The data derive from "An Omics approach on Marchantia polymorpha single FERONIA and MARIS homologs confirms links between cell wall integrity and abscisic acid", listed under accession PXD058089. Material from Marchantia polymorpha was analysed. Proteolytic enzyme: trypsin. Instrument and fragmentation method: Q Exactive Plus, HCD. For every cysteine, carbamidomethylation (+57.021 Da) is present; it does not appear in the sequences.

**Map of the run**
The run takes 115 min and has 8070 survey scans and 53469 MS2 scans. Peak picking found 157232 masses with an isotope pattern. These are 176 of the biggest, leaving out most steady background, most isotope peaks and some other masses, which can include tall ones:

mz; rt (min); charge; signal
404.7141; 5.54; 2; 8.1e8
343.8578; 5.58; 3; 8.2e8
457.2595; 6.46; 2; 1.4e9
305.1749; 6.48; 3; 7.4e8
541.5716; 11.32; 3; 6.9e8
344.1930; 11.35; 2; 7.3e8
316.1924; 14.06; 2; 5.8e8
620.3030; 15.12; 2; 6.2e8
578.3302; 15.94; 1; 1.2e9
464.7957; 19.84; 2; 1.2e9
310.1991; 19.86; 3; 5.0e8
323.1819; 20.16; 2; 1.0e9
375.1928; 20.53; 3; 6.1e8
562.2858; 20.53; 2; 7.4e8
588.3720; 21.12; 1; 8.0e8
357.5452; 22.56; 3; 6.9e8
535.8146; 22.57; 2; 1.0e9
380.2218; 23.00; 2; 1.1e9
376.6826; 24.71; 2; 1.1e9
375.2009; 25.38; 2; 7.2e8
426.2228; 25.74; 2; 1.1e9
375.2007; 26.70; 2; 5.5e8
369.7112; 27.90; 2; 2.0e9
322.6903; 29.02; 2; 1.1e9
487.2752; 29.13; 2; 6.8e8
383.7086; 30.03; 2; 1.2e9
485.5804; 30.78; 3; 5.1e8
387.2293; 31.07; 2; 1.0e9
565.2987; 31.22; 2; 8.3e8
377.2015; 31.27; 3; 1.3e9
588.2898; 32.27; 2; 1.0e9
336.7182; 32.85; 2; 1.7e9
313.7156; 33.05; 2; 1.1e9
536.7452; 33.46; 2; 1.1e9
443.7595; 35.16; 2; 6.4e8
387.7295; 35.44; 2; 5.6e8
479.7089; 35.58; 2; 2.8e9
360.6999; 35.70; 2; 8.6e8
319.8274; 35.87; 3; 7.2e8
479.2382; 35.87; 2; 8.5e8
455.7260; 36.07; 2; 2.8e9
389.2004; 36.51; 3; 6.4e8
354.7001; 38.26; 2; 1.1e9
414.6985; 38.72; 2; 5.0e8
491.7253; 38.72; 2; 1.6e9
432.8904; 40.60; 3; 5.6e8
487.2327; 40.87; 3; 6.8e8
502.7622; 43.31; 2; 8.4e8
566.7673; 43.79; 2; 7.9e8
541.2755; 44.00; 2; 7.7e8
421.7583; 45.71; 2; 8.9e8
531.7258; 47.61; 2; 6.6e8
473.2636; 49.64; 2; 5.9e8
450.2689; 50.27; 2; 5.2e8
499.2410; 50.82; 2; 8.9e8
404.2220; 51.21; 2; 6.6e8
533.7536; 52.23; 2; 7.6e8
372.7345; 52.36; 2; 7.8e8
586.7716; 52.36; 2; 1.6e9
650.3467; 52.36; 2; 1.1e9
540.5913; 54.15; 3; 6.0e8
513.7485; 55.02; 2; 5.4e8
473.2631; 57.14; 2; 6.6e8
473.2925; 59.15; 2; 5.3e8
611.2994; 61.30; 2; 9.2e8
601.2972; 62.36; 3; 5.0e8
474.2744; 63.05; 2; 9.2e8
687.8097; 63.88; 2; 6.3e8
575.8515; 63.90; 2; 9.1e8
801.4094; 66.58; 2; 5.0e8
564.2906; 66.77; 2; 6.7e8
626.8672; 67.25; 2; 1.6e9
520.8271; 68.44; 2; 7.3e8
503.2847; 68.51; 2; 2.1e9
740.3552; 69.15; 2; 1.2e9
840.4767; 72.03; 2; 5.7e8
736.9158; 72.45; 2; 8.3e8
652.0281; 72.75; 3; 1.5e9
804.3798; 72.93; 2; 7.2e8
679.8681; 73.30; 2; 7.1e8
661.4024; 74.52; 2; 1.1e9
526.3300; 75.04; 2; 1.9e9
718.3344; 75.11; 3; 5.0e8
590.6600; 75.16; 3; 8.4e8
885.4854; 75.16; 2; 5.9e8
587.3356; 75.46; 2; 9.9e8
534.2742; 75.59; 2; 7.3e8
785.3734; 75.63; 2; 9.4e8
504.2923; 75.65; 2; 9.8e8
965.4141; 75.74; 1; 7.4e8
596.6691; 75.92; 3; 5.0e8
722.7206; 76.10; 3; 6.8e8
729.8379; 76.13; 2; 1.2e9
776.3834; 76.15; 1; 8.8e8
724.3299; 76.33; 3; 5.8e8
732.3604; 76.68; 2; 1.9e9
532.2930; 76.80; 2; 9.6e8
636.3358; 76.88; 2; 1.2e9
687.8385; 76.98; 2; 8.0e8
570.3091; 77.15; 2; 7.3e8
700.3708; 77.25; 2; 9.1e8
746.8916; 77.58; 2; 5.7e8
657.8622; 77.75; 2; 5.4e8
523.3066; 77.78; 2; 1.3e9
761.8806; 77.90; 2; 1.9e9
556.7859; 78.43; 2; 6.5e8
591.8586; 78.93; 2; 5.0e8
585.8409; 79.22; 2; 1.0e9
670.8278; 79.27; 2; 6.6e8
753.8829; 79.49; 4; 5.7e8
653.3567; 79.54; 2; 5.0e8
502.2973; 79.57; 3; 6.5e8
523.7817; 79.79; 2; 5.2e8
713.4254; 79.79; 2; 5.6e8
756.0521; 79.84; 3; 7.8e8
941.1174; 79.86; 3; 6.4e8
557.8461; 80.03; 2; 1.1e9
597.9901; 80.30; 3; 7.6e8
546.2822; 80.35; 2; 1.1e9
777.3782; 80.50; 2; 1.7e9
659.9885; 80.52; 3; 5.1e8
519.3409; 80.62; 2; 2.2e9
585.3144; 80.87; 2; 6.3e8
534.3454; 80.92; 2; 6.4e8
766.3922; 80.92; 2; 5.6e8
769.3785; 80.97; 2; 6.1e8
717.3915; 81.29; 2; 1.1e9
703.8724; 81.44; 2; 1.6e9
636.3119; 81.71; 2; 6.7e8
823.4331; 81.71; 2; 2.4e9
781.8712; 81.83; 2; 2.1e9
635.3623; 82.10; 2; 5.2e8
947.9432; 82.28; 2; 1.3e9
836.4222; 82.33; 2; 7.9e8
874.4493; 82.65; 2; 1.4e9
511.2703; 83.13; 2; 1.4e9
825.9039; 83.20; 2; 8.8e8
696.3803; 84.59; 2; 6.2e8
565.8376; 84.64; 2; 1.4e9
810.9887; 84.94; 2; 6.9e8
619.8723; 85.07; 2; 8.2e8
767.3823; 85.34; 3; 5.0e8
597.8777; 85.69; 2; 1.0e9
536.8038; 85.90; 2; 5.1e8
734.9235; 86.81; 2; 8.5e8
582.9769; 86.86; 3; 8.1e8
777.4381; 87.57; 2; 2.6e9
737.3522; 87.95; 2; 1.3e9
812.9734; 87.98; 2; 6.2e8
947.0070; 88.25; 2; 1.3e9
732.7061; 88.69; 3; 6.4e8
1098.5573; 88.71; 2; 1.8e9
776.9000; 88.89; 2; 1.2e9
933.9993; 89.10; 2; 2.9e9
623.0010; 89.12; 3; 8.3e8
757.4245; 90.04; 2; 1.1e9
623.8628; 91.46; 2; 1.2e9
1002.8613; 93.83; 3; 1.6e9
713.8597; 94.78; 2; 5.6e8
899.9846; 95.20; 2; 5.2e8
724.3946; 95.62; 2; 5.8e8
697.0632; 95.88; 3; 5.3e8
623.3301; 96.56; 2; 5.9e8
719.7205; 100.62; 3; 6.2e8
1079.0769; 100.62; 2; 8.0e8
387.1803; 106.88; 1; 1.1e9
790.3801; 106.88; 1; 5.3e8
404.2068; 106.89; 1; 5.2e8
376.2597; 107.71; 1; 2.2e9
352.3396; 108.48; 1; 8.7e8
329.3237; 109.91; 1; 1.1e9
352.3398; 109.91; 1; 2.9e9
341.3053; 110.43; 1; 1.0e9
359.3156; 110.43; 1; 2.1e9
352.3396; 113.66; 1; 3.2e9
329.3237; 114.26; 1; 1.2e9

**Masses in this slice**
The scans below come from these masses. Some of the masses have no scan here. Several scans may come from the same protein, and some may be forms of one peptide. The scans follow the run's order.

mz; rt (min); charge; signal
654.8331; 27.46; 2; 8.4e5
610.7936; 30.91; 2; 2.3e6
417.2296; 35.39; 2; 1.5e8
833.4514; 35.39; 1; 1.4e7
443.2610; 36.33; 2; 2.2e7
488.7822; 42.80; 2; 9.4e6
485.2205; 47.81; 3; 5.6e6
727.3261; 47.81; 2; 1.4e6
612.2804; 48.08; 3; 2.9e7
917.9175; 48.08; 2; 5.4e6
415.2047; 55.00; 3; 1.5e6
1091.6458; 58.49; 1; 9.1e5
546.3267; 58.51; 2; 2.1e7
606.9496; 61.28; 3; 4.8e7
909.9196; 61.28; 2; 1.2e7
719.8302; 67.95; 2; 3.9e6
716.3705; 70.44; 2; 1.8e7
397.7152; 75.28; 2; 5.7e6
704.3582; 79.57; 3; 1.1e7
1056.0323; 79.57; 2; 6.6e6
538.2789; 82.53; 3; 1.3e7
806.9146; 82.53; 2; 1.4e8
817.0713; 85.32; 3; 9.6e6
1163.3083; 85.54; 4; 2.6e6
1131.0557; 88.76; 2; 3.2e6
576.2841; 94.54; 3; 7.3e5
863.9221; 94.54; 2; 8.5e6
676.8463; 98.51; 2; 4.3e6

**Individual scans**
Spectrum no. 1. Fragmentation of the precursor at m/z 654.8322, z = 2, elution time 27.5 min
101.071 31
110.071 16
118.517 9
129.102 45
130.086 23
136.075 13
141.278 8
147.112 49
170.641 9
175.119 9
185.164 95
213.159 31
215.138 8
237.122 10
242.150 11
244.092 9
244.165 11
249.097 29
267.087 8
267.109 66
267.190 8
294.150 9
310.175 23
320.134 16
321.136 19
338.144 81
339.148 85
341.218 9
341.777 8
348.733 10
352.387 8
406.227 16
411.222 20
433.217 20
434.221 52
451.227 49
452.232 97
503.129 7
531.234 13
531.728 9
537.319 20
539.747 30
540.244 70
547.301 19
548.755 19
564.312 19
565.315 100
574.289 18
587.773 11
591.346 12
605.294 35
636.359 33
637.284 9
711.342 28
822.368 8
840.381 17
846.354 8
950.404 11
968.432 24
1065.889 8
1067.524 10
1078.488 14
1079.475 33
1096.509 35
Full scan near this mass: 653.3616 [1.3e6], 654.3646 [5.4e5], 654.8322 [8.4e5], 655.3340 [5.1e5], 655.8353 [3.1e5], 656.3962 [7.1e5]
Likeliest peptide: VIQQEHYTYK, almost certain
Peak annotations: 101.071 -> Q immonium, 110.071 -> H immonium, 129.102 -> y1-H2O, 130.086 -> y1-NH3, 136.075 -> Y immonium, 147.112 -> y1, 185.164 -> a2, 213.159 -> b2, 310.175 -> y2, 341.218 -> b3, 411.222 -> y3, 539.747 -> y8-H2O²⁺, 540.244 -> y8-NH3²⁺, 548.755 -> y8²⁺, 574.289 -> y4, 605.294 -> y9²⁺, 711.342 -> y5, 822.368 -> y6-H2O, 840.381 -> y6, 968.432 -> y7, 1078.488 -> y8-H2O, 1079.475 -> y8-NH3, 1096.509 -> y8

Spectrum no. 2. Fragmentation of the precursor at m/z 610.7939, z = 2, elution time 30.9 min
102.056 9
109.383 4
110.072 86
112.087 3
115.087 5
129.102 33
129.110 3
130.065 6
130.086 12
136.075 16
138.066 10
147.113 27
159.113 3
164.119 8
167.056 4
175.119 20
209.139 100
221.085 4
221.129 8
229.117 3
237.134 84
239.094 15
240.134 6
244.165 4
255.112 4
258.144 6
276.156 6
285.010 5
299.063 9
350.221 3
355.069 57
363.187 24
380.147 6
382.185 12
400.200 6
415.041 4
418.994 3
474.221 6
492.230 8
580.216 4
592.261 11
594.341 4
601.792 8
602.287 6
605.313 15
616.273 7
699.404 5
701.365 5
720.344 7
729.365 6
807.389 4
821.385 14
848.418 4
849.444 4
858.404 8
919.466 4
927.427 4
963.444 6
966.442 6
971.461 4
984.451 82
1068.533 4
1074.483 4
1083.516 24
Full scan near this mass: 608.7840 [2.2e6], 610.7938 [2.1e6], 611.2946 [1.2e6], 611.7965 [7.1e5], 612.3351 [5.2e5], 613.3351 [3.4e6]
Likeliest peptide: HVYTDLESEK, almost certain
Peak annotations: 102.056 -> E immonium, 110.072 -> H immonium, 129.102 -> y1-H2O, 130.086 -> y1-NH3, 136.075 -> Y immonium, 147.113 -> y1, 209.139 -> a2, 229.117 -> internal-DL, 237.134 -> b2, 258.144 -> y2-H2O, 276.156 -> y2, 363.187 -> y3, 380.147 -> internal-YTD, 382.185 -> b3-H2O, 400.200 -> b3, 474.221 -> y4-H2O, 492.230 -> y4, 601.792 -> precursor-H2O²⁺, 602.287 -> precursor-NH3²⁺, 605.313 -> y5, 616.273 -> b5, 701.365 -> a6, 720.344 -> y6, 729.365 -> b6, 821.385 -> y7, 858.404 -> b7, 927.427 -> b8-H2O, 966.442 -> y8-H2O, 984.451 -> y8, 1074.483 -> b9, 1083.516 -> y9

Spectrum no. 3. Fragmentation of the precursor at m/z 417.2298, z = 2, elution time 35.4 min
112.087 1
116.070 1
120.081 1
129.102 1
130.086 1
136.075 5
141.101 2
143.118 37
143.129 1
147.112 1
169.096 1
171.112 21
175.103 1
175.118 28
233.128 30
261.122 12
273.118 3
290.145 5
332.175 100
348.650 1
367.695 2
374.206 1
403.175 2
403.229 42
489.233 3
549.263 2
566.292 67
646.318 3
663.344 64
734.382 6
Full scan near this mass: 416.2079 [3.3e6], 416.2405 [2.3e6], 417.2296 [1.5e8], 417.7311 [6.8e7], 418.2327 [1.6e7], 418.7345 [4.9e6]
Likeliest peptide: VAPYLDR, almost certain
Peak annotations: 112.087 -> R-NH3 immonium, 136.075 -> Y immonium, 141.101 -> internal-AP-CO, 143.118 -> a2, 169.096 -> internal-AP, 171.112 -> b2, 175.118 -> y1, 233.128 -> internal-PY-CO, 261.122 -> internal-PY, 273.118 -> y2-NH3, 290.145 -> y2, 332.175 -> y5²⁺, 367.695 -> y6²⁺, 374.206 -> internal-PYL, 403.229 -> y3, 489.233 -> internal-PYLD, 549.263 -> y4-NH3, 566.292 -> y4, 646.318 -> y5-NH3, 663.344 -> y5, 734.382 -> y6

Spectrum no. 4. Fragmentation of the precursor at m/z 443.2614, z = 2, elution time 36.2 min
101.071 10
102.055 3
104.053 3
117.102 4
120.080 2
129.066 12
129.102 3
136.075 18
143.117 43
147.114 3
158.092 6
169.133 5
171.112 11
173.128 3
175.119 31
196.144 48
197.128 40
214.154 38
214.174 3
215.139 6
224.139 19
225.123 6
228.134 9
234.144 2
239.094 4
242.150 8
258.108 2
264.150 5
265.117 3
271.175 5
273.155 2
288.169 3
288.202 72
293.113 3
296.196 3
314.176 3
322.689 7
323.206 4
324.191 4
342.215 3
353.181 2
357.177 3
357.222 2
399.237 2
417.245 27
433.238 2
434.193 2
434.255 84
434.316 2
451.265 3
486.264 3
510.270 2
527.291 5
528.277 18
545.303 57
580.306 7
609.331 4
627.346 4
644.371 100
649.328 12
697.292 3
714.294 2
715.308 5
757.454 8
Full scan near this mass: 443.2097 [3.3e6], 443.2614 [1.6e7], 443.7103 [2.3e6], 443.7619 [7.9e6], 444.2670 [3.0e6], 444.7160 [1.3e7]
Likeliest peptide: QLVQELR, more likely than not or QIVQELR, less likely
Peak annotations under the best match: 101.071 -> a1, 102.055 -> E immonium, 158.092 -> y1-NH3, 175.119 -> y1, 214.154 -> a2, 224.139 -> b2-H2O, 225.123 -> b2-NH3, 228.134 -> internal-VQ, 242.150 -> b2, 258.108 -> internal-QE, 264.150 -> y4-H2O²⁺, 271.175 -> y2-NH3, 273.155 -> y4²⁺, 288.202 -> y2, 314.176 -> y5-NH3²⁺, 322.689 -> y5²⁺, 323.206 -> b3-H2O, 324.191 -> b3-NH3, 357.177 -> internal-VQE, 399.237 -> y3-H2O, 417.245 -> y3, 434.255 -> precursor-H2O²⁺, 451.265 -> b4-H2O, 527.291 -> y4-H2O, 528.277 -> y4-NH3, 545.303 -> y4, 580.306 -> b5-H2O, 627.346 -> y5-NH3, 644.371 -> y5, 757.454 -> y6

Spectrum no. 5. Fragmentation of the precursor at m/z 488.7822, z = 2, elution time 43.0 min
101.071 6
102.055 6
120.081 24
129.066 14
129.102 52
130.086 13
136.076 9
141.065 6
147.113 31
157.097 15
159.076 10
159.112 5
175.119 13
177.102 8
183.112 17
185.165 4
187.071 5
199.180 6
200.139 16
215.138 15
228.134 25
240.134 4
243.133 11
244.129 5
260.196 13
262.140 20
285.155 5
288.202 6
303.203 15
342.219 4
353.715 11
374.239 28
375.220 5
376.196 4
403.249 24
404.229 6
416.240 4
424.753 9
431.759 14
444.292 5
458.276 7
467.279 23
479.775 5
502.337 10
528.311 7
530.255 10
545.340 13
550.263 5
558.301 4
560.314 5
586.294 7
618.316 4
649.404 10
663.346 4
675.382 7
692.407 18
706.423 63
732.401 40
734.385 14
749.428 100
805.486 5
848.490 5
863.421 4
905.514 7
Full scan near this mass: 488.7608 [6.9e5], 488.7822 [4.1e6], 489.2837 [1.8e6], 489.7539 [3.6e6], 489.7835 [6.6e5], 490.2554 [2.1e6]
Likeliest peptide: unknown

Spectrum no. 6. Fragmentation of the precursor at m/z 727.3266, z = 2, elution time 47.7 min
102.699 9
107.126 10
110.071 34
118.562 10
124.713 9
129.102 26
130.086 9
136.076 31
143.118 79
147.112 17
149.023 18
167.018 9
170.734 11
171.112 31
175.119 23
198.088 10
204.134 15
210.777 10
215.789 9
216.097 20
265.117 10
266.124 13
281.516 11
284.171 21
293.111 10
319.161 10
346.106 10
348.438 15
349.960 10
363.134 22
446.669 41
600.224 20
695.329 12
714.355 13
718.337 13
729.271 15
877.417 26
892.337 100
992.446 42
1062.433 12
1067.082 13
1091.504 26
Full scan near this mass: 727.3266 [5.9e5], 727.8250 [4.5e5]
Likeliest peptide: TNM(ox)VDYAMDIHK, almost certain
Peak annotations: 110.071 -> H immonium, 129.102 -> y1-H2O, 130.086 -> y1-NH3, 136.076 -> Y immonium, 147.112 -> y1, 198.088 -> b2-H2O, 216.097 -> b2, 284.171 -> y2, 346.106 -> b3-NH3, 363.134 -> b3, 695.329 -> precursor-CH4SO²⁺, 714.355 -> y6, 877.417 -> y7, 992.446 -> y8, 1091.504 -> y9

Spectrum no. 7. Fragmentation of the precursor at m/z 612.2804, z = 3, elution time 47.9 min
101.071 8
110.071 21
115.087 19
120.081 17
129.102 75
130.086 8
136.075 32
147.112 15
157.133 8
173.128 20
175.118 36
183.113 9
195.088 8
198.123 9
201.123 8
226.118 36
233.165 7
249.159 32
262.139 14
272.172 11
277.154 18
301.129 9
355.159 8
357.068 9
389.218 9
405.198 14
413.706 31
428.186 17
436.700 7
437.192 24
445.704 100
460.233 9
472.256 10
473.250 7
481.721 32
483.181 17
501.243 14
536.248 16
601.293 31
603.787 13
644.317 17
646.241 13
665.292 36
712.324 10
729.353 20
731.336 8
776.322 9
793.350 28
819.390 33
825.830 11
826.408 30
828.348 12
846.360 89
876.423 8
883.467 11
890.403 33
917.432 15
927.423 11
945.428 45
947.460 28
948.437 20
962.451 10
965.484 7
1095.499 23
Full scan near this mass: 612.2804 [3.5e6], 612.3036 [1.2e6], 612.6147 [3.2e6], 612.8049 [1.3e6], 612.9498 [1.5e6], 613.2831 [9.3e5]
Likeliest peptide: SLYHTEDVPQEM(ox)VDR, almost certain
Peak annotations: 101.071 -> Q immonium, 110.071 -> H immonium, 136.075 -> Y immonium, 173.128 -> a2, 175.118 -> y1, 183.113 -> b2-H2O, 198.123 -> internal-PQ-CO, 201.123 -> b2, 226.118 -> internal-PQ, 249.159 -> internal-LY-CO, 277.154 -> internal-LY, 301.129 -> internal-YH, 355.159 -> internal-PQE, 389.218 -> y3, 413.706 -> y7-CH4SO²⁺, 436.700 -> y7-H2O²⁺, 437.192 -> y7-NH3²⁺, 445.704 -> y7²⁺, 473.250 -> a4, 483.181 -> internal-HTED, 501.243 -> b4, 536.248 -> y4, 601.293 -> y5-CH4SO, 665.292 -> y5, 729.353 -> y6-CH4SO, 731.336 -> b6, 776.322 -> y6-NH3, 793.350 -> y6, 826.408 -> y7-CH4SO, 828.348 -> b7-H2O, 846.360 -> b7, 890.403 -> y7, 917.432 -> a8, 927.423 -> b8-H2O, 945.428 -> b8

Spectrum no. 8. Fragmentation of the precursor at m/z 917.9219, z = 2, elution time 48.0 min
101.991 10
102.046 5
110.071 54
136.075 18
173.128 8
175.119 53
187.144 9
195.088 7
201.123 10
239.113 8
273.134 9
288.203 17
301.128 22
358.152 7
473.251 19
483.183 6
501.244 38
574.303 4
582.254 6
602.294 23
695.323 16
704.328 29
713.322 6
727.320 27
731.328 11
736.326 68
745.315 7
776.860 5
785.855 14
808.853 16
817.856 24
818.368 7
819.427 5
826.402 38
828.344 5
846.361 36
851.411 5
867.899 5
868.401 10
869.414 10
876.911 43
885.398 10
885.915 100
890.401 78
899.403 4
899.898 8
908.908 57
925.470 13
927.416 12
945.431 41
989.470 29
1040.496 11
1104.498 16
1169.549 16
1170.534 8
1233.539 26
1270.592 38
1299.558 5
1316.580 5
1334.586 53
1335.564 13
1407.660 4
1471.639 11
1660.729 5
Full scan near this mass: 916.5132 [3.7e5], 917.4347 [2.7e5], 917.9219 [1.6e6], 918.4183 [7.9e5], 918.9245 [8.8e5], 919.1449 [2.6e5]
Same neutral mass as scan 7, at another charge and at about the same time. The peaks in common include scan 7's b2, b4, b6, b7, b8, y1 and y7.
Likeliest peptide: SLYHTEDVPQEM(ox)VDR, almost certain
Peak annotations: 110.071 -> H immonium, 136.075 -> Y immonium, 173.128 -> a2, 175.119 -> y1, 201.123 -> b2, 239.113 -> internal-HT, 273.134 -> internal-YH-CO, 301.128 -> internal-YH, 473.251 -> a4, 483.183 -> internal-HTED, 501.244 -> b4, 602.294 -> b5, 704.328 -> y12-CH4SO²⁺, 713.322 -> b6-H2O, 727.320 -> y12-H2O²⁺, 731.328 -> b6, 736.326 -> y12²⁺, 785.855 -> y13-CH4SO²⁺, 808.853 -> y13-H2O²⁺, 817.856 -> y13²⁺, 818.368 -> a7, 826.402 -> y7-CH4SO, 828.344 -> b7-H2O, 846.361 -> b7, 885.915 -> precursor-CH4SO²⁺, 890.401 -> y7, 908.908 -> precursor-H2O²⁺, 925.470 -> y8-CH4SO, 927.416 -> b8-H2O, 945.431 -> b8, 989.470 -> y8, 1040.496 -> y9-CH4SO, 1104.498 -> y9, 1170.534 -> b10, 1233.539 -> y10, 1270.592 -> y11-CH4SO, 1316.580 -> y11-H2O, 1334.586 -> y11, 1471.639 -> y12, 1660.729 -> b14

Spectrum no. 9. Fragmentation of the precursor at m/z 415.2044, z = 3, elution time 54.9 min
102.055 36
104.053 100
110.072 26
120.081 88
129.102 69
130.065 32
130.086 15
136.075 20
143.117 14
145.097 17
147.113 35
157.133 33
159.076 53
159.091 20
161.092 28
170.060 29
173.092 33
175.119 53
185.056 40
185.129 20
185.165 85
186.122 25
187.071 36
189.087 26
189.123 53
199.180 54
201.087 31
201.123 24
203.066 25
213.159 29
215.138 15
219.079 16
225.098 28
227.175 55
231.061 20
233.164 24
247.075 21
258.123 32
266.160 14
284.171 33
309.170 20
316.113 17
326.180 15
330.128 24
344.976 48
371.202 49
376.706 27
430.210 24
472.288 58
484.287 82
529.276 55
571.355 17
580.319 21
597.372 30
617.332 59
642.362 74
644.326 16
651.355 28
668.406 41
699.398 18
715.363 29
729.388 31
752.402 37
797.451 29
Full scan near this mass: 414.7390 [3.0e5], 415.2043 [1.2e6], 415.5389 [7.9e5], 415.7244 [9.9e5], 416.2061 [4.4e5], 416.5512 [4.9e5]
Likeliest peptide: MDAEEAILSHK, almost certain
Peak annotations: 102.055 -> E immonium, 104.053 -> M immonium, 110.072 -> H immonium, 129.102 -> y1-H2O, 130.086 -> y1-NH3, 147.113 -> y1, 219.079 -> a2, 247.075 -> b2, 266.160 -> y2-H2O, 284.171 -> y2, 316.113 -> internal-DAE, 330.128 -> internal-AEE, 371.202 -> y3, 484.287 -> y4, 597.372 -> y5, 668.406 -> y6, 797.451 -> y7

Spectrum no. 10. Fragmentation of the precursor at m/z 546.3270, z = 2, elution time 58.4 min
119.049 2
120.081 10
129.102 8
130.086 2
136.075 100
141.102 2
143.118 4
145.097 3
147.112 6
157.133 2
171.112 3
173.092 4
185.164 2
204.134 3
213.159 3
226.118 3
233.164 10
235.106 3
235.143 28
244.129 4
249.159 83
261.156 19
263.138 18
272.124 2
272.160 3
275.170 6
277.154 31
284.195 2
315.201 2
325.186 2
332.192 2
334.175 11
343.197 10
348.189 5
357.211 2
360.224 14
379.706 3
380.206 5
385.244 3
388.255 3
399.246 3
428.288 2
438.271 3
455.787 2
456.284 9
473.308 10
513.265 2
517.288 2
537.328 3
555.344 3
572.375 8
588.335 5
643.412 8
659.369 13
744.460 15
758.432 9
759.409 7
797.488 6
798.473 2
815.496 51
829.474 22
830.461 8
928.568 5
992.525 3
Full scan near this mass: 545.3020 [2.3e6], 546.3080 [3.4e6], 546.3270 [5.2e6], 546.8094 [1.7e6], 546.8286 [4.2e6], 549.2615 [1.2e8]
Likeliest peptide: YLATAVIVNK, almost certain
Peak annotations: 129.102 -> y1-H2O, 130.086 -> y1-NH3, 136.075 -> Y immonium, 143.118 -> internal-AV-CO, 145.097 -> internal-AT-CO, 147.112 -> y1, 171.112 -> internal-AV, 173.092 -> internal-AT, 185.164 -> internal-VI-CO, 213.159 -> internal-VI, 244.129 -> y2-NH3, 249.159 -> a2, 261.156 -> y2, 272.160 -> internal-TAV, 277.154 -> b2, 284.195 -> internal-AVI, 343.197 -> y3-NH3, 348.189 -> b3, 357.211 -> internal-LATA, 360.224 -> y3, 385.244 -> internal-TAVI, 399.246 -> y8-H2O²⁺, 455.787 -> y9-H2O²⁺, 456.284 -> y4-NH3, 473.308 -> y4, 555.344 -> y5-NH3, 572.375 -> y5, 643.412 -> y6, 744.460 -> y7, 797.488 -> y8-H2O, 798.473 -> y8-NH3, 815.496 -> y8

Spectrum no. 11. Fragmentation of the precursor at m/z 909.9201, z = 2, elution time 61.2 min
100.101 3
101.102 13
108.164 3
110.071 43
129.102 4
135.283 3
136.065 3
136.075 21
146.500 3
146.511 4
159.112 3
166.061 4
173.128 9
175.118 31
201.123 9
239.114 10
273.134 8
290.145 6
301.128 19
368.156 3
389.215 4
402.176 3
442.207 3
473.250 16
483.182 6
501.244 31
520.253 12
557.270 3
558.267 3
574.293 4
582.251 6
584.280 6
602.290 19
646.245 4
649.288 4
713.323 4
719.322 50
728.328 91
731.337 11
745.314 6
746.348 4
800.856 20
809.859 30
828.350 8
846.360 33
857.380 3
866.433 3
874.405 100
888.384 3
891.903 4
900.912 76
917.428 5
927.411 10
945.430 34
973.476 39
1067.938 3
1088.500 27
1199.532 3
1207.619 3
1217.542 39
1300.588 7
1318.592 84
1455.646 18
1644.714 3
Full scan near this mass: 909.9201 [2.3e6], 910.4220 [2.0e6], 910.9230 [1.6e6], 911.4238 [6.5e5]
Against scan 7, the neutral mass is about 15.99 Da lighter. The peaks in common include scan 7's b2, b4, b6, b7, b8, y1 and y3. Moved by the same mass: scan 7's y4 to 520.253, y7 to 874.405.
Likeliest peptide: SLYHTEDVPQEMVDR, almost certain
Peak annotations: 110.071 -> H immonium, 136.075 -> Y immonium, 173.128 -> a2, 175.118 -> y1, 201.123 -> b2, 239.114 -> internal-HT, 273.134 -> internal-YH-CO, 290.145 -> y2, 301.128 -> internal-YH, 368.156 -> internal-HTE, 389.215 -> y3, 402.176 -> internal-YHT, 473.250 -> a4, 483.182 -> internal-HTED, 501.244 -> b4, 520.253 -> y4, 574.293 -> a5, 584.280 -> b5-H2O, 602.290 -> b5, 713.323 -> b6-H2O, 719.322 -> y12-H2O²⁺, 728.328 -> y12²⁺, 731.337 -> b6, 800.856 -> y13-H2O²⁺, 809.859 -> y13²⁺, 828.350 -> b7-H2O, 846.360 -> b7, 857.380 -> y7-NH3, 874.405 -> y7, 900.912 -> precursor-H2O²⁺, 917.428 -> a8, 927.411 -> b8-H2O, 945.430 -> b8, 973.476 -> y8, 1088.500 -> y9, 1199.532 -> y10-H2O, 1217.542 -> y10, 1300.588 -> y11-H2O, 1318.592 -> y11, 1455.646 -> y12, 1644.714 -> b14

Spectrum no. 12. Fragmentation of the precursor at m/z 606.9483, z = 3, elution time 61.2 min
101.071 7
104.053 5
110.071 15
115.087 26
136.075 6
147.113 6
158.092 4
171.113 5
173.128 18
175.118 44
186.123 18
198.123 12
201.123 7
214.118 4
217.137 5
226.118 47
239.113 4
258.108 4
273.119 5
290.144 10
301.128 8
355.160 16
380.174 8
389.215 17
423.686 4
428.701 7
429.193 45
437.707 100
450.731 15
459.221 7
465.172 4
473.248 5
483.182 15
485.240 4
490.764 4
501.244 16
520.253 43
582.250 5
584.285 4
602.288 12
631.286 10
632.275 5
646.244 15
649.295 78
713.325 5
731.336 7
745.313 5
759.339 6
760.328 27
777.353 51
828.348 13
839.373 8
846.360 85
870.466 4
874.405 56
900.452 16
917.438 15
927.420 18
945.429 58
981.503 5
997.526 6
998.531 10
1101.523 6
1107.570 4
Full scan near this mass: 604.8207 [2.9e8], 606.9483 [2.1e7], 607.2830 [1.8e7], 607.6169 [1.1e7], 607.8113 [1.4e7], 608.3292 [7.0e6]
The same neutral mass as scan 11, at another charge and at about the same time. The peaks in common include that scan's b6, b7, b8, y1, y2, y3, y4 and y7.
Likeliest peptide: SLYHTEDVPQEMVDR, almost certain
Peak annotations: 101.071 -> Q immonium, 104.053 -> M immonium, 110.071 -> H immonium, 136.075 -> Y immonium, 158.092 -> y1-NH3, 173.128 -> a2, 175.118 -> y1, 198.123 -> internal-PQ-CO, 201.123 -> b2, 226.118 -> internal-PQ, 239.113 -> internal-HT, 258.108 -> internal-QE, 273.119 -> y2-NH3, 290.144 -> y2, 301.128 -> internal-YH, 355.160 -> internal-PQE, 380.174 -> y6-H2O²⁺, 389.215 -> y3, 423.686 -> b7²⁺, 428.701 -> y7-H2O²⁺, 429.193 -> y7-NH3²⁺, 437.707 -> y7²⁺, 473.248 -> a4, 483.182 -> internal-HTED, 501.244 -> b4, 520.253 -> y4, 584.285 -> b5-H2O, 602.288 -> b5, 631.286 -> y5-H2O, 632.275 -> y5-NH3, 649.295 -> y5, 713.325 -> b6-H2O, 731.336 -> b6, 759.339 -> y6-H2O, 760.328 -> y6-NH3, 777.353 -> y6, 828.348 -> b7-H2O, 846.360 -> b7, 874.405 -> y7, 917.438 -> a8, 927.420 -> b8-H2O, 945.429 -> b8

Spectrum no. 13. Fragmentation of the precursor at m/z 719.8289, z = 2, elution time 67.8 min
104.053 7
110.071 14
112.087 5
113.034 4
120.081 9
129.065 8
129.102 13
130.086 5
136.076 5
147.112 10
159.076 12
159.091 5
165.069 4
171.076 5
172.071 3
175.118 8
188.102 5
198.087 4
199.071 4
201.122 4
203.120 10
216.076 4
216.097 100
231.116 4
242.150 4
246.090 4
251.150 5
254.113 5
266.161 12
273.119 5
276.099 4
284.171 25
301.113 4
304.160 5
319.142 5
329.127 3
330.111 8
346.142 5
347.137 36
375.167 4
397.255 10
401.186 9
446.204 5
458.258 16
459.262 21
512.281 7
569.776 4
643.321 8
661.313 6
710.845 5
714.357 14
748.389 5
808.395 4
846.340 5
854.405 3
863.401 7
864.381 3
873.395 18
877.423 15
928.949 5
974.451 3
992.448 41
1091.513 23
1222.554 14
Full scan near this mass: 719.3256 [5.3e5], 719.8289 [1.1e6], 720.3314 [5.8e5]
Likeliest peptide: TNMVDYAMDIHK isolated at M+1, almost certain
Peak annotations: 104.053 -> M immonium, 110.071 -> H immonium, 129.102 -> y1-H2O, 130.086 -> y1-NH3, 136.076 -> Y immonium, 147.112 -> y1, 188.102 -> a2, 198.087 -> b2-H2O, 199.071 -> b2-NH3, 203.120 -> internal-MV-CO, 216.097 -> b2, 231.116 -> internal-MV, 246.090 -> internal-NM, 251.150 -> internal-IH, 266.161 -> y2-H2O, 284.171 -> y2, 319.142 -> a3, 329.127 -> b3-H2O, 330.111 -> b3-NH3, 346.142 -> internal-MVD, 347.137 -> b3, 397.255 -> y3, 446.204 -> b4, 512.281 -> y4, 643.321 -> y5, 714.357 -> y6, 877.423 -> y7, 992.448 -> y8, 1091.513 -> y9, 1222.554 -> y10

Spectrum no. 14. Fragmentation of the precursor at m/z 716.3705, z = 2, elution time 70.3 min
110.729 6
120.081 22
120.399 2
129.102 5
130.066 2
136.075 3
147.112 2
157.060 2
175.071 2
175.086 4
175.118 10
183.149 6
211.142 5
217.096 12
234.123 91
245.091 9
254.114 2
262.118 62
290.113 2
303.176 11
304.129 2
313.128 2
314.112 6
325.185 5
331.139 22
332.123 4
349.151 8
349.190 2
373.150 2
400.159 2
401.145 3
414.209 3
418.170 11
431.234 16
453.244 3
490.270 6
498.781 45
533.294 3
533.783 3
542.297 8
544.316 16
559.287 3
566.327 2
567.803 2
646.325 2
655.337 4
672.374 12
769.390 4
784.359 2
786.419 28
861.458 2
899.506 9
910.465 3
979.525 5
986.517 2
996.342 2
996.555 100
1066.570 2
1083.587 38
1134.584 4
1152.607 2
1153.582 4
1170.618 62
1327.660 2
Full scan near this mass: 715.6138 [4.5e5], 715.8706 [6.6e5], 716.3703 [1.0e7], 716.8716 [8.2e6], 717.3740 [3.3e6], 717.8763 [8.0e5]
Likeliest peptide: NFSSPLNQLQQR, almost certain
Peak annotations: 120.081 -> F immonium, 157.060 -> internal-SS-H2O, 175.071 -> internal-SS, 175.118 -> y1, 183.149 -> internal-PL-CO, 211.142 -> internal-PL, 234.123 -> a2, 245.091 -> b2-NH3, 262.118 -> b2, 303.176 -> y2, 325.185 -> internal-PLN, 331.139 -> b3-H2O, 332.123 -> b3-NH3, 349.151 -> b3, 414.209 -> y3-NH3, 418.170 -> b4-H2O, 431.234 -> y3, 453.244 -> internal-PLNQ, 490.270 -> y8-NH3²⁺, 498.781 -> y8²⁺, 533.294 -> y9-H2O²⁺, 533.783 -> y9-NH3²⁺, 542.297 -> y9²⁺, 544.316 -> y4, 566.327 -> internal-PLNQL, 672.374 -> y5, 769.390 -> y6-NH3, 786.419 -> y6, 899.506 -> y7, 979.525 -> y8-NH3, 996.555 -> y8, 1066.570 -> y9-NH3, 1083.587 -> y9, 1152.607 -> y10-H2O, 1153.582 -> y10-NH3, 1170.618 -> y10

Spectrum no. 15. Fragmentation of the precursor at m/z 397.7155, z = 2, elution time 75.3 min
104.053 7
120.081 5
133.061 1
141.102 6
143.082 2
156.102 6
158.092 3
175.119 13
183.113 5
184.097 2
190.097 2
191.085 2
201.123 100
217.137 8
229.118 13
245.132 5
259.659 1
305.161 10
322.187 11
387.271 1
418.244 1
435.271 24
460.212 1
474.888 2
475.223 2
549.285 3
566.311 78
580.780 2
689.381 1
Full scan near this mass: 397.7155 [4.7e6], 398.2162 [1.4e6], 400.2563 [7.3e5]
Likeliest peptide: no reliable match

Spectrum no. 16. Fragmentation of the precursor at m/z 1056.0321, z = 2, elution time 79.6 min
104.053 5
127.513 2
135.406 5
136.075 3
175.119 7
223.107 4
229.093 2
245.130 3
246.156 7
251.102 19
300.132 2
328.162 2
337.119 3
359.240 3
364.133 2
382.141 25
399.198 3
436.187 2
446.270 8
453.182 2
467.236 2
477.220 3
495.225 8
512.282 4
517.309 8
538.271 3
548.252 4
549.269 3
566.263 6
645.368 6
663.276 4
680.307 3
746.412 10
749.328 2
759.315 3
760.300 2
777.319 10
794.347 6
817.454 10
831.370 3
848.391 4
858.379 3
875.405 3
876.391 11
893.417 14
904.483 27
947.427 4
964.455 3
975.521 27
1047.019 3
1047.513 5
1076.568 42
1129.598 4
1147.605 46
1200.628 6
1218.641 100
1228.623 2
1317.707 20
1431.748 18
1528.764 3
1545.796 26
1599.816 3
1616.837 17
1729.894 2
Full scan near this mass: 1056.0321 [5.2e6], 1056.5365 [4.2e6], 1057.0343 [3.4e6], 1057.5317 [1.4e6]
Likeliest peptide: SYMLANNVAATASATQASIAR, almost certain
Peak annotations: 104.053 -> M immonium, 136.075 -> Y immonium, 175.119 -> y1, 223.107 -> a2, 229.093 -> internal-NN, 245.130 -> internal-ML, 246.156 -> y2, 251.102 -> b2, 300.132 -> internal-ANN, 328.162 -> internal-NNV, 359.240 -> y3, 364.133 -> b3-H2O, 382.141 -> b3, 399.198 -> internal-ANNV, 446.270 -> y4, 477.220 -> b4-H2O, 495.225 -> b4, 517.309 -> y5, 538.271 -> a5, 548.252 -> b5-H2O, 566.263 -> b5, 645.368 -> y6, 663.276 -> b6-NH3, 680.307 -> b6, 746.412 -> y7, 777.319 -> b7-NH3, 794.347 -> b7, 817.454 -> y8, 875.405 -> b8-H2O, 876.391 -> b8-NH3, 893.417 -> b8, 904.483 -> y9, 947.427 -> b9-NH3, 964.455 -> b9, 975.521 -> y10, 1047.019 -> precursor-H2O²⁺, 1047.513 -> precursor-NH3²⁺, 1076.568 -> y11, 1129.598 -> y12-H2O, 1147.605 -> y12, 1200.628 -> y13-H2O, 1218.641 -> y13, 1317.707 -> y14, 1431.748 -> y15, 1528.764 -> y16-NH3, 1545.796 -> y16, 1599.816 -> y17-NH3, 1616.837 -> y17

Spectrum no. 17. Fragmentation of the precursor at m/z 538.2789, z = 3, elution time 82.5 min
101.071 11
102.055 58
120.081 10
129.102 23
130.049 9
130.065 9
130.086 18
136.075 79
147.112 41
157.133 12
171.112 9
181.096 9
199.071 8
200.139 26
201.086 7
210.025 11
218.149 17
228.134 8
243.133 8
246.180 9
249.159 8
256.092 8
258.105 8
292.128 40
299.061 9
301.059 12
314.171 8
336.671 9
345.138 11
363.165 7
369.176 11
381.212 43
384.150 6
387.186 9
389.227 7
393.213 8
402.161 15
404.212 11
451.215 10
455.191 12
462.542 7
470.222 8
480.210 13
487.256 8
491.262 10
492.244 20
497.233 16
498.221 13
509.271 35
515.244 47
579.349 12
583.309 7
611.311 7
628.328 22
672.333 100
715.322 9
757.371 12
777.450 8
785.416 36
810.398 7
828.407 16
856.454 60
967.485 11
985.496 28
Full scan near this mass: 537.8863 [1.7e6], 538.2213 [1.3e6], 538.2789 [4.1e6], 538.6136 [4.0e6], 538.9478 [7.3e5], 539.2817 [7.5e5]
Likeliest peptide: IGSEQIEALYQYAK, almost certain
Peak annotations: 101.071 -> Q immonium, 102.055 -> E immonium, 129.102 -> y1-H2O, 130.086 -> y1-NH3, 136.075 -> Y immonium, 147.112 -> y1, 171.112 -> b2, 200.139 -> y2-H2O, 201.086 -> internal-EA, 218.149 -> y2, 243.133 -> internal-IE, 292.128 -> internal-YQ, 314.171 -> internal-IEA, 336.671 -> y5²⁺, 345.138 -> internal-SEQ, 363.165 -> internal-QYA, 369.176 -> b4-H2O, 381.212 -> y3, 387.186 -> b4, 393.213 -> y6²⁺, 402.161 -> internal-GSEQ, 455.191 -> internal-YQY, 491.262 -> y4-H2O, 492.244 -> y4-NH3, 497.233 -> b5-H2O, 498.221 -> b5-NH3, 509.271 -> y4, 515.244 -> b5, 628.328 -> b6, 672.333 -> y5, 757.371 -> b7, 785.416 -> y6, 810.398 -> b8-H2O, 828.407 -> b8, 856.454 -> y7, 967.485 -> y8-H2O, 985.496 -> y8

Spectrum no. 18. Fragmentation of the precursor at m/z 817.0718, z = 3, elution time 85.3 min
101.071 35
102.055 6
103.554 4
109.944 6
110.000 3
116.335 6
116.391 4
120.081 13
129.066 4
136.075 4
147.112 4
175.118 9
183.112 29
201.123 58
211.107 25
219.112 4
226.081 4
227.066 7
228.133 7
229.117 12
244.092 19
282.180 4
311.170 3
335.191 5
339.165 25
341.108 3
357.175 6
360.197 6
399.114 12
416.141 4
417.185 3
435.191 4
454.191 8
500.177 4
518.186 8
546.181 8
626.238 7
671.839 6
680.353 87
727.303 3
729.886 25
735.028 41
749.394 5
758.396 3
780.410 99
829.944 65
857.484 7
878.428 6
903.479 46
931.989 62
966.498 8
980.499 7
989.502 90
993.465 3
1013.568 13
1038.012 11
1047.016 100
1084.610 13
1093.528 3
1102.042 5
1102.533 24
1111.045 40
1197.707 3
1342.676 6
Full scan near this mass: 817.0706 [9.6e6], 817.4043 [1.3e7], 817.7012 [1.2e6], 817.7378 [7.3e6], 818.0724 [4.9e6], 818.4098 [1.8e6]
Likeliest peptide: EVQDN(deam)GFVTVPLRDEFLENAR, almost certain
Peak annotations: 101.071 -> Q immonium, 102.055 -> a1, 120.081 -> F immonium, 175.118 -> y1, 201.123 -> a2, 211.107 -> b2-H2O, 228.133 -> internal-VQ, 229.117 -> b2, 244.092 -> internal-QD, 339.165 -> b3-H2O, 357.175 -> b3, 360.197 -> y3, 416.141 -> internal-QDN(deam)G, 454.191 -> b4-H2O, 626.238 -> b6-H2O, 671.839 -> y11-NH3²⁺, 680.353 -> y11²⁺, 729.886 -> y12²⁺, 749.394 -> y6, 780.410 -> y13²⁺, 829.944 -> y14²⁺, 878.428 -> y7, 903.479 -> y15²⁺, 931.989 -> y16²⁺, 980.499 -> y17-H2O²⁺, 989.502 -> y17²⁺, 993.465 -> y8, 1038.012 -> y18-H2O²⁺, 1047.016 -> y18²⁺, 1093.528 -> b19-H2O²⁺, 1102.042 -> y19-H2O²⁺, 1102.533 -> b19²⁺, 1111.045 -> y19²⁺, 1342.676 -> y11-NH3

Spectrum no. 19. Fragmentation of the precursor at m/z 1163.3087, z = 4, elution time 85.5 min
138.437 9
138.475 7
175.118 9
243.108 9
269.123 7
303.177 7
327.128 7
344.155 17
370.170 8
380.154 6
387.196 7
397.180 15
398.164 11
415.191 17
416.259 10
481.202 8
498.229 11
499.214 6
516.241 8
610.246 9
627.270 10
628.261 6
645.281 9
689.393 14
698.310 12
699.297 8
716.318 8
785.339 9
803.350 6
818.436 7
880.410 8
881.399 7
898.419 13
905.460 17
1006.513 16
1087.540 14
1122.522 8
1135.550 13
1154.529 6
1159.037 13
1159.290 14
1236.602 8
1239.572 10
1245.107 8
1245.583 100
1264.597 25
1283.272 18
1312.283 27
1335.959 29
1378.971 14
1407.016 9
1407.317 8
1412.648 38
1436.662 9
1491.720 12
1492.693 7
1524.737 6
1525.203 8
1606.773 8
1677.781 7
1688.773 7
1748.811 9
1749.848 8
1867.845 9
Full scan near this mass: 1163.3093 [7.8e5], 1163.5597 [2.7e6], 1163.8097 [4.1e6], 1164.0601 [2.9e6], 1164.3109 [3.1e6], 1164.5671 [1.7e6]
Likeliest peptide: no reliable match

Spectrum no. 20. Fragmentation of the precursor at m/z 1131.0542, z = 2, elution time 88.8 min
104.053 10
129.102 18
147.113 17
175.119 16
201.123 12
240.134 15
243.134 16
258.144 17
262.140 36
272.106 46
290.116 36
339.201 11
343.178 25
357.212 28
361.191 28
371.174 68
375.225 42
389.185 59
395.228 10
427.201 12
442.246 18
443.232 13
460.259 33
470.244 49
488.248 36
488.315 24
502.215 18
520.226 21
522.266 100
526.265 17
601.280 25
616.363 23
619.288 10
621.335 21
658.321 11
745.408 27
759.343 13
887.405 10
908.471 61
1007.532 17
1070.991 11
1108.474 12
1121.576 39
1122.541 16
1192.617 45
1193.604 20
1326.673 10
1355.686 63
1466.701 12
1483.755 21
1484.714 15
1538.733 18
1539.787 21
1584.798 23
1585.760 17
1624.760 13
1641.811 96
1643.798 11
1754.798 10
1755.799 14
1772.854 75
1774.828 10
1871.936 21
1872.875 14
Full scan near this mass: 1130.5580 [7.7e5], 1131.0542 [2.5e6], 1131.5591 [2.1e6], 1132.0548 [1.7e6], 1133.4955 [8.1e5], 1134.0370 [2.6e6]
Likeliest peptide: MGTVVMGTQYANVYEQIIDK isolated at M+1, almost certain
Peak annotations: 104.053 -> M immonium, 129.102 -> y1-H2O, 147.113 -> y1, 201.123 -> internal-TV, 240.134 -> internal-GTV-H2O, 258.144 -> internal-GTV, 262.140 -> y2, 272.106 -> b3-H2O, 290.116 -> b3, 357.212 -> y3-H2O, 361.191 -> a4, 371.174 -> b4-H2O, 375.225 -> y3, 389.185 -> b4, 460.259 -> a5, 470.244 -> b5-H2O, 488.248 -> b5, 488.315 -> y4, 601.280 -> b6-H2O, 616.363 -> y5, 619.288 -> b6, 745.408 -> y6, 759.343 -> b8-H2O, 887.405 -> b9-H2O, 908.471 -> y7, 1007.532 -> y8, 1121.576 -> y9, 1192.617 -> y10, 1355.686 -> y11, 1466.701 -> y12-NH3, 1483.755 -> y12, 1584.798 -> y13, 1624.760 -> y14-NH3, 1641.811 -> y14, 1754.798 -> b16-H2O, 1755.799 -> b16-NH3, 1772.854 -> y15, 1871.936 -> y16

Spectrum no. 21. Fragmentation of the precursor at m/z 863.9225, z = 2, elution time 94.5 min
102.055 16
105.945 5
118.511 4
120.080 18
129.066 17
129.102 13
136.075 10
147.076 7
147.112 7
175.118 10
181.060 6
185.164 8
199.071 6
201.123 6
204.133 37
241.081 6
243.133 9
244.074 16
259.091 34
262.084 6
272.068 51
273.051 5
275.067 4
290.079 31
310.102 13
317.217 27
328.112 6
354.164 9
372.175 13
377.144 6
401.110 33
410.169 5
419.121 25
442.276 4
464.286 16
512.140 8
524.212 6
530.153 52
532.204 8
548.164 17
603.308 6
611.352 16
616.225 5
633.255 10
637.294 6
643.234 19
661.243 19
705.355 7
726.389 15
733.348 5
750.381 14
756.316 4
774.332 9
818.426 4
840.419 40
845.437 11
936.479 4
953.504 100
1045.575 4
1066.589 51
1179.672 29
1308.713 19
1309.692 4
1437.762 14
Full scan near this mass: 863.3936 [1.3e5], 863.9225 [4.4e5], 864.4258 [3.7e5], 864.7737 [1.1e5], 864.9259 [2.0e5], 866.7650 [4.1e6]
Likeliest peptide: ECEELILNDFFLGK, almost certain
Peak annotations: 102.055 -> a1, 120.080 -> F immonium, 129.102 -> y1-H2O, 147.112 -> y1, 204.133 -> y2, 241.081 -> internal-EE-H2O, 243.133 -> internal-EL, 259.091 -> internal-EE, 262.084 -> a2, 272.068 -> b2-H2O, 290.079 -> b2, 317.217 -> y3, 354.164 -> internal-EEL-H2O, 372.175 -> internal-EEL, 377.144 -> internal-NDF, 401.110 -> b3-H2O, 410.169 -> internal-DFF, 419.121 -> b3, 464.286 -> y4, 524.212 -> internal-NDFF, 530.153 -> b4-H2O, 532.204 -> internal-CEEL, 548.164 -> b4, 611.352 -> y5, 633.255 -> a5, 643.234 -> b5-H2O, 661.243 -> b5, 756.316 -> b6-H2O, 774.332 -> b6, 840.419 -> y7, 936.479 -> y8-NH3, 953.504 -> y8, 1066.589 -> y9, 1179.672 -> y10, 1308.713 -> y11, 1437.762 -> y12

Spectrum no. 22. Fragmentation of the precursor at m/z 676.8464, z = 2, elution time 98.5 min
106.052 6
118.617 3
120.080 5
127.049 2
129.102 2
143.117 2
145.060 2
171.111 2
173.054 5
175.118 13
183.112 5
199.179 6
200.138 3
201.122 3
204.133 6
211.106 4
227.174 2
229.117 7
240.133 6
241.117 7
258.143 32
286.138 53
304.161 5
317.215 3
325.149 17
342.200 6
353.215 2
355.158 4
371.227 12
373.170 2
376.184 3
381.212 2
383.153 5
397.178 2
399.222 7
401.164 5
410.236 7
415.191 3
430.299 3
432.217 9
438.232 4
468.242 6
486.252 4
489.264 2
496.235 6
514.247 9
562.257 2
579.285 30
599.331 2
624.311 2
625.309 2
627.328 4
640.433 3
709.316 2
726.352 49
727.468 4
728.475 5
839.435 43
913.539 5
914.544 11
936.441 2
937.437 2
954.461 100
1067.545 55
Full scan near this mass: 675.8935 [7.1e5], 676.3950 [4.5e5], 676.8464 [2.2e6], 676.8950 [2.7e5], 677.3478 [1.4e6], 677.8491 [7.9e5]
Likeliest peptide: N(deam)GIIDLFFQER, almost certain
Peak annotations: 120.080 -> F immonium, 143.117 -> internal-GI-CO, 145.060 -> a2, 171.111 -> internal-GI, 173.054 -> b2, 175.118 -> y1, 199.179 -> internal-II-CO, 201.122 -> internal-ID-CO, 227.174 -> internal-II, 229.117 -> internal-ID, 258.143 -> a3, 286.138 -> b3, 304.161 -> y2, 342.200 -> internal-IID, 371.227 -> a4, 376.184 -> internal-DLF, 381.212 -> b4-H2O, 399.222 -> b4, 415.191 -> y3-NH3, 432.217 -> y3, 486.252 -> a5, 489.264 -> internal-IDLF, 496.235 -> b5-H2O, 514.247 -> b5, 562.257 -> y4-NH3, 579.285 -> y4, 599.331 -> a6, 627.328 -> b6, 726.352 -> y5, 839.435 -> y6, 937.437 -> y7-NH3, 954.461 -> y7, 1067.545 -> y8

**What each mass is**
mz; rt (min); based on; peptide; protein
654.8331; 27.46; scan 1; VIQQEHYTYK; Eukaryotic translation initiation factor 3 subunit E (A0A176VI58)
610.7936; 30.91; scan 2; HVYTDLESEK; FHA domain-containing protein (A0AAF6ALB1)
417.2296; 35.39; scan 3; VAPYLDR; Eukaryotic translation initiation factor 3 subunit E (A0A176VI58)
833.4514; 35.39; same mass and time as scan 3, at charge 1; VAPYLDR; Eukaryotic translation initiation factor 3 subunit E (A0A176VI58)
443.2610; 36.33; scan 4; QLVQELR (I or L uncertain); Eukaryotic translation initiation factor 3 subunit E (A0A176VI58)
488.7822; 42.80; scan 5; not assigned; -
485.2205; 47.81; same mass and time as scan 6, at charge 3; TNM(ox)VDYAMDIHK; Eukaryotic translation initiation factor 3 subunit E (A0A176VI58)
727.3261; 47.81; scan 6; TNM(ox)VDYAMDIHK; Eukaryotic translation initiation factor 3 subunit E (A0A176VI58)
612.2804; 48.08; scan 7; SLYHTEDVPQEM(ox)VDR; Eukaryotic translation initiation factor 3 subunit E (A0A176VI58)
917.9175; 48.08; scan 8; SLYHTEDVPQEM(ox)VDR; Eukaryotic translation initiation factor 3 subunit E (A0A176VI58)
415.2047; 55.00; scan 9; MDAEEAILSHK; FHA domain-containing protein (A0AAF6ALB1)
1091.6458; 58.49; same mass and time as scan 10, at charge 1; YLATAVIVNK; Eukaryotic translation initiation factor 3 subunit E (A0A176VI58)
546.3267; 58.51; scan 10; YLATAVIVNK; Eukaryotic translation initiation factor 3 subunit E (A0A176VI58)
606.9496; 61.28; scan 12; SLYHTEDVPQEMVDR; Eukaryotic translation initiation factor 3 subunit E (A0A176VI58)
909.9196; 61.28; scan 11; SLYHTEDVPQEMVDR; Eukaryotic translation initiation factor 3 subunit E (A0A176VI58)
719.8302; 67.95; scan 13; TNMVDYAMDIHK isolated at M+1; Eukaryotic translation initiation factor 3 subunit E (A0A176VI58)
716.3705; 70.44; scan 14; NFSSPLNQLQQR; Eukaryotic translation initiation factor 3 subunit E (A0A176VI58)
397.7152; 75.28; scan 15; not assigned; -
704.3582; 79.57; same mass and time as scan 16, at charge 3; SYMLANNVAATASATQASIAR; Eukaryotic translation initiation factor 3 subunit E (A0A176VI58)
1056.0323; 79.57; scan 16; SYMLANNVAATASATQASIAR; Eukaryotic translation initiation factor 3 subunit E (A0A176VI58)
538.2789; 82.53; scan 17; IGSEQIEALYQYAK; Eukaryotic translation initiation factor 3 subunit E (A0A176VI58)
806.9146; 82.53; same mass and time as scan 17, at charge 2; IGSEQIEALYQYAK; Eukaryotic translation initiation factor 3 subunit E (A0A176VI58)
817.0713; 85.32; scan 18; EVQDN(deam)GFVTVPLRDEFLENAR; Eukaryotic translation initiation factor 3 subunit E (A0A176VI58)
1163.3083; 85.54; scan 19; not assigned; -
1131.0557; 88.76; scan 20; MGTVVMGTQYANVYEQIIDK isolated at M+1; Eukaryotic translation initiation factor 3 subunit E (A0A176VI58)
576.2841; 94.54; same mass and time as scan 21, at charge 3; ECEELILNDFFLGK; Eukaryotic translation initiation factor 3 subunit E (A0A176VI58)
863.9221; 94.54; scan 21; ECEELILNDFFLGK; Eukaryotic translation initiation factor 3 subunit E (A0A176VI58)
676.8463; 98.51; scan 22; N(deam)GIIDLFFQER; Eukaryotic translation initiation factor 3 subunit E (A0A176VI58)

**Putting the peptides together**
- Scans 1, 3, 4, 6, 7, 8, 10, 11, 12, 13, 14, 16, 17, 18, 20, 21 and 22: 13 peptides of Eukaryotic translation initiation factor 3 subunit E (AXG93_3960s1480, A0A176VI58). These scans cover residues 10-16, 48-74, 100-106, 122-135, 198-209, 228-238, 253-262, 274-283, 308-342, 393-412 and 420-440 of its 440 residues.
- Scans 2 and 9: 2 peptides of FHA domain-containing protein (Mp_1g04060, A0AAF6ALB1). These scans cover residues 346-356 and 482-491 of its 1035 residues.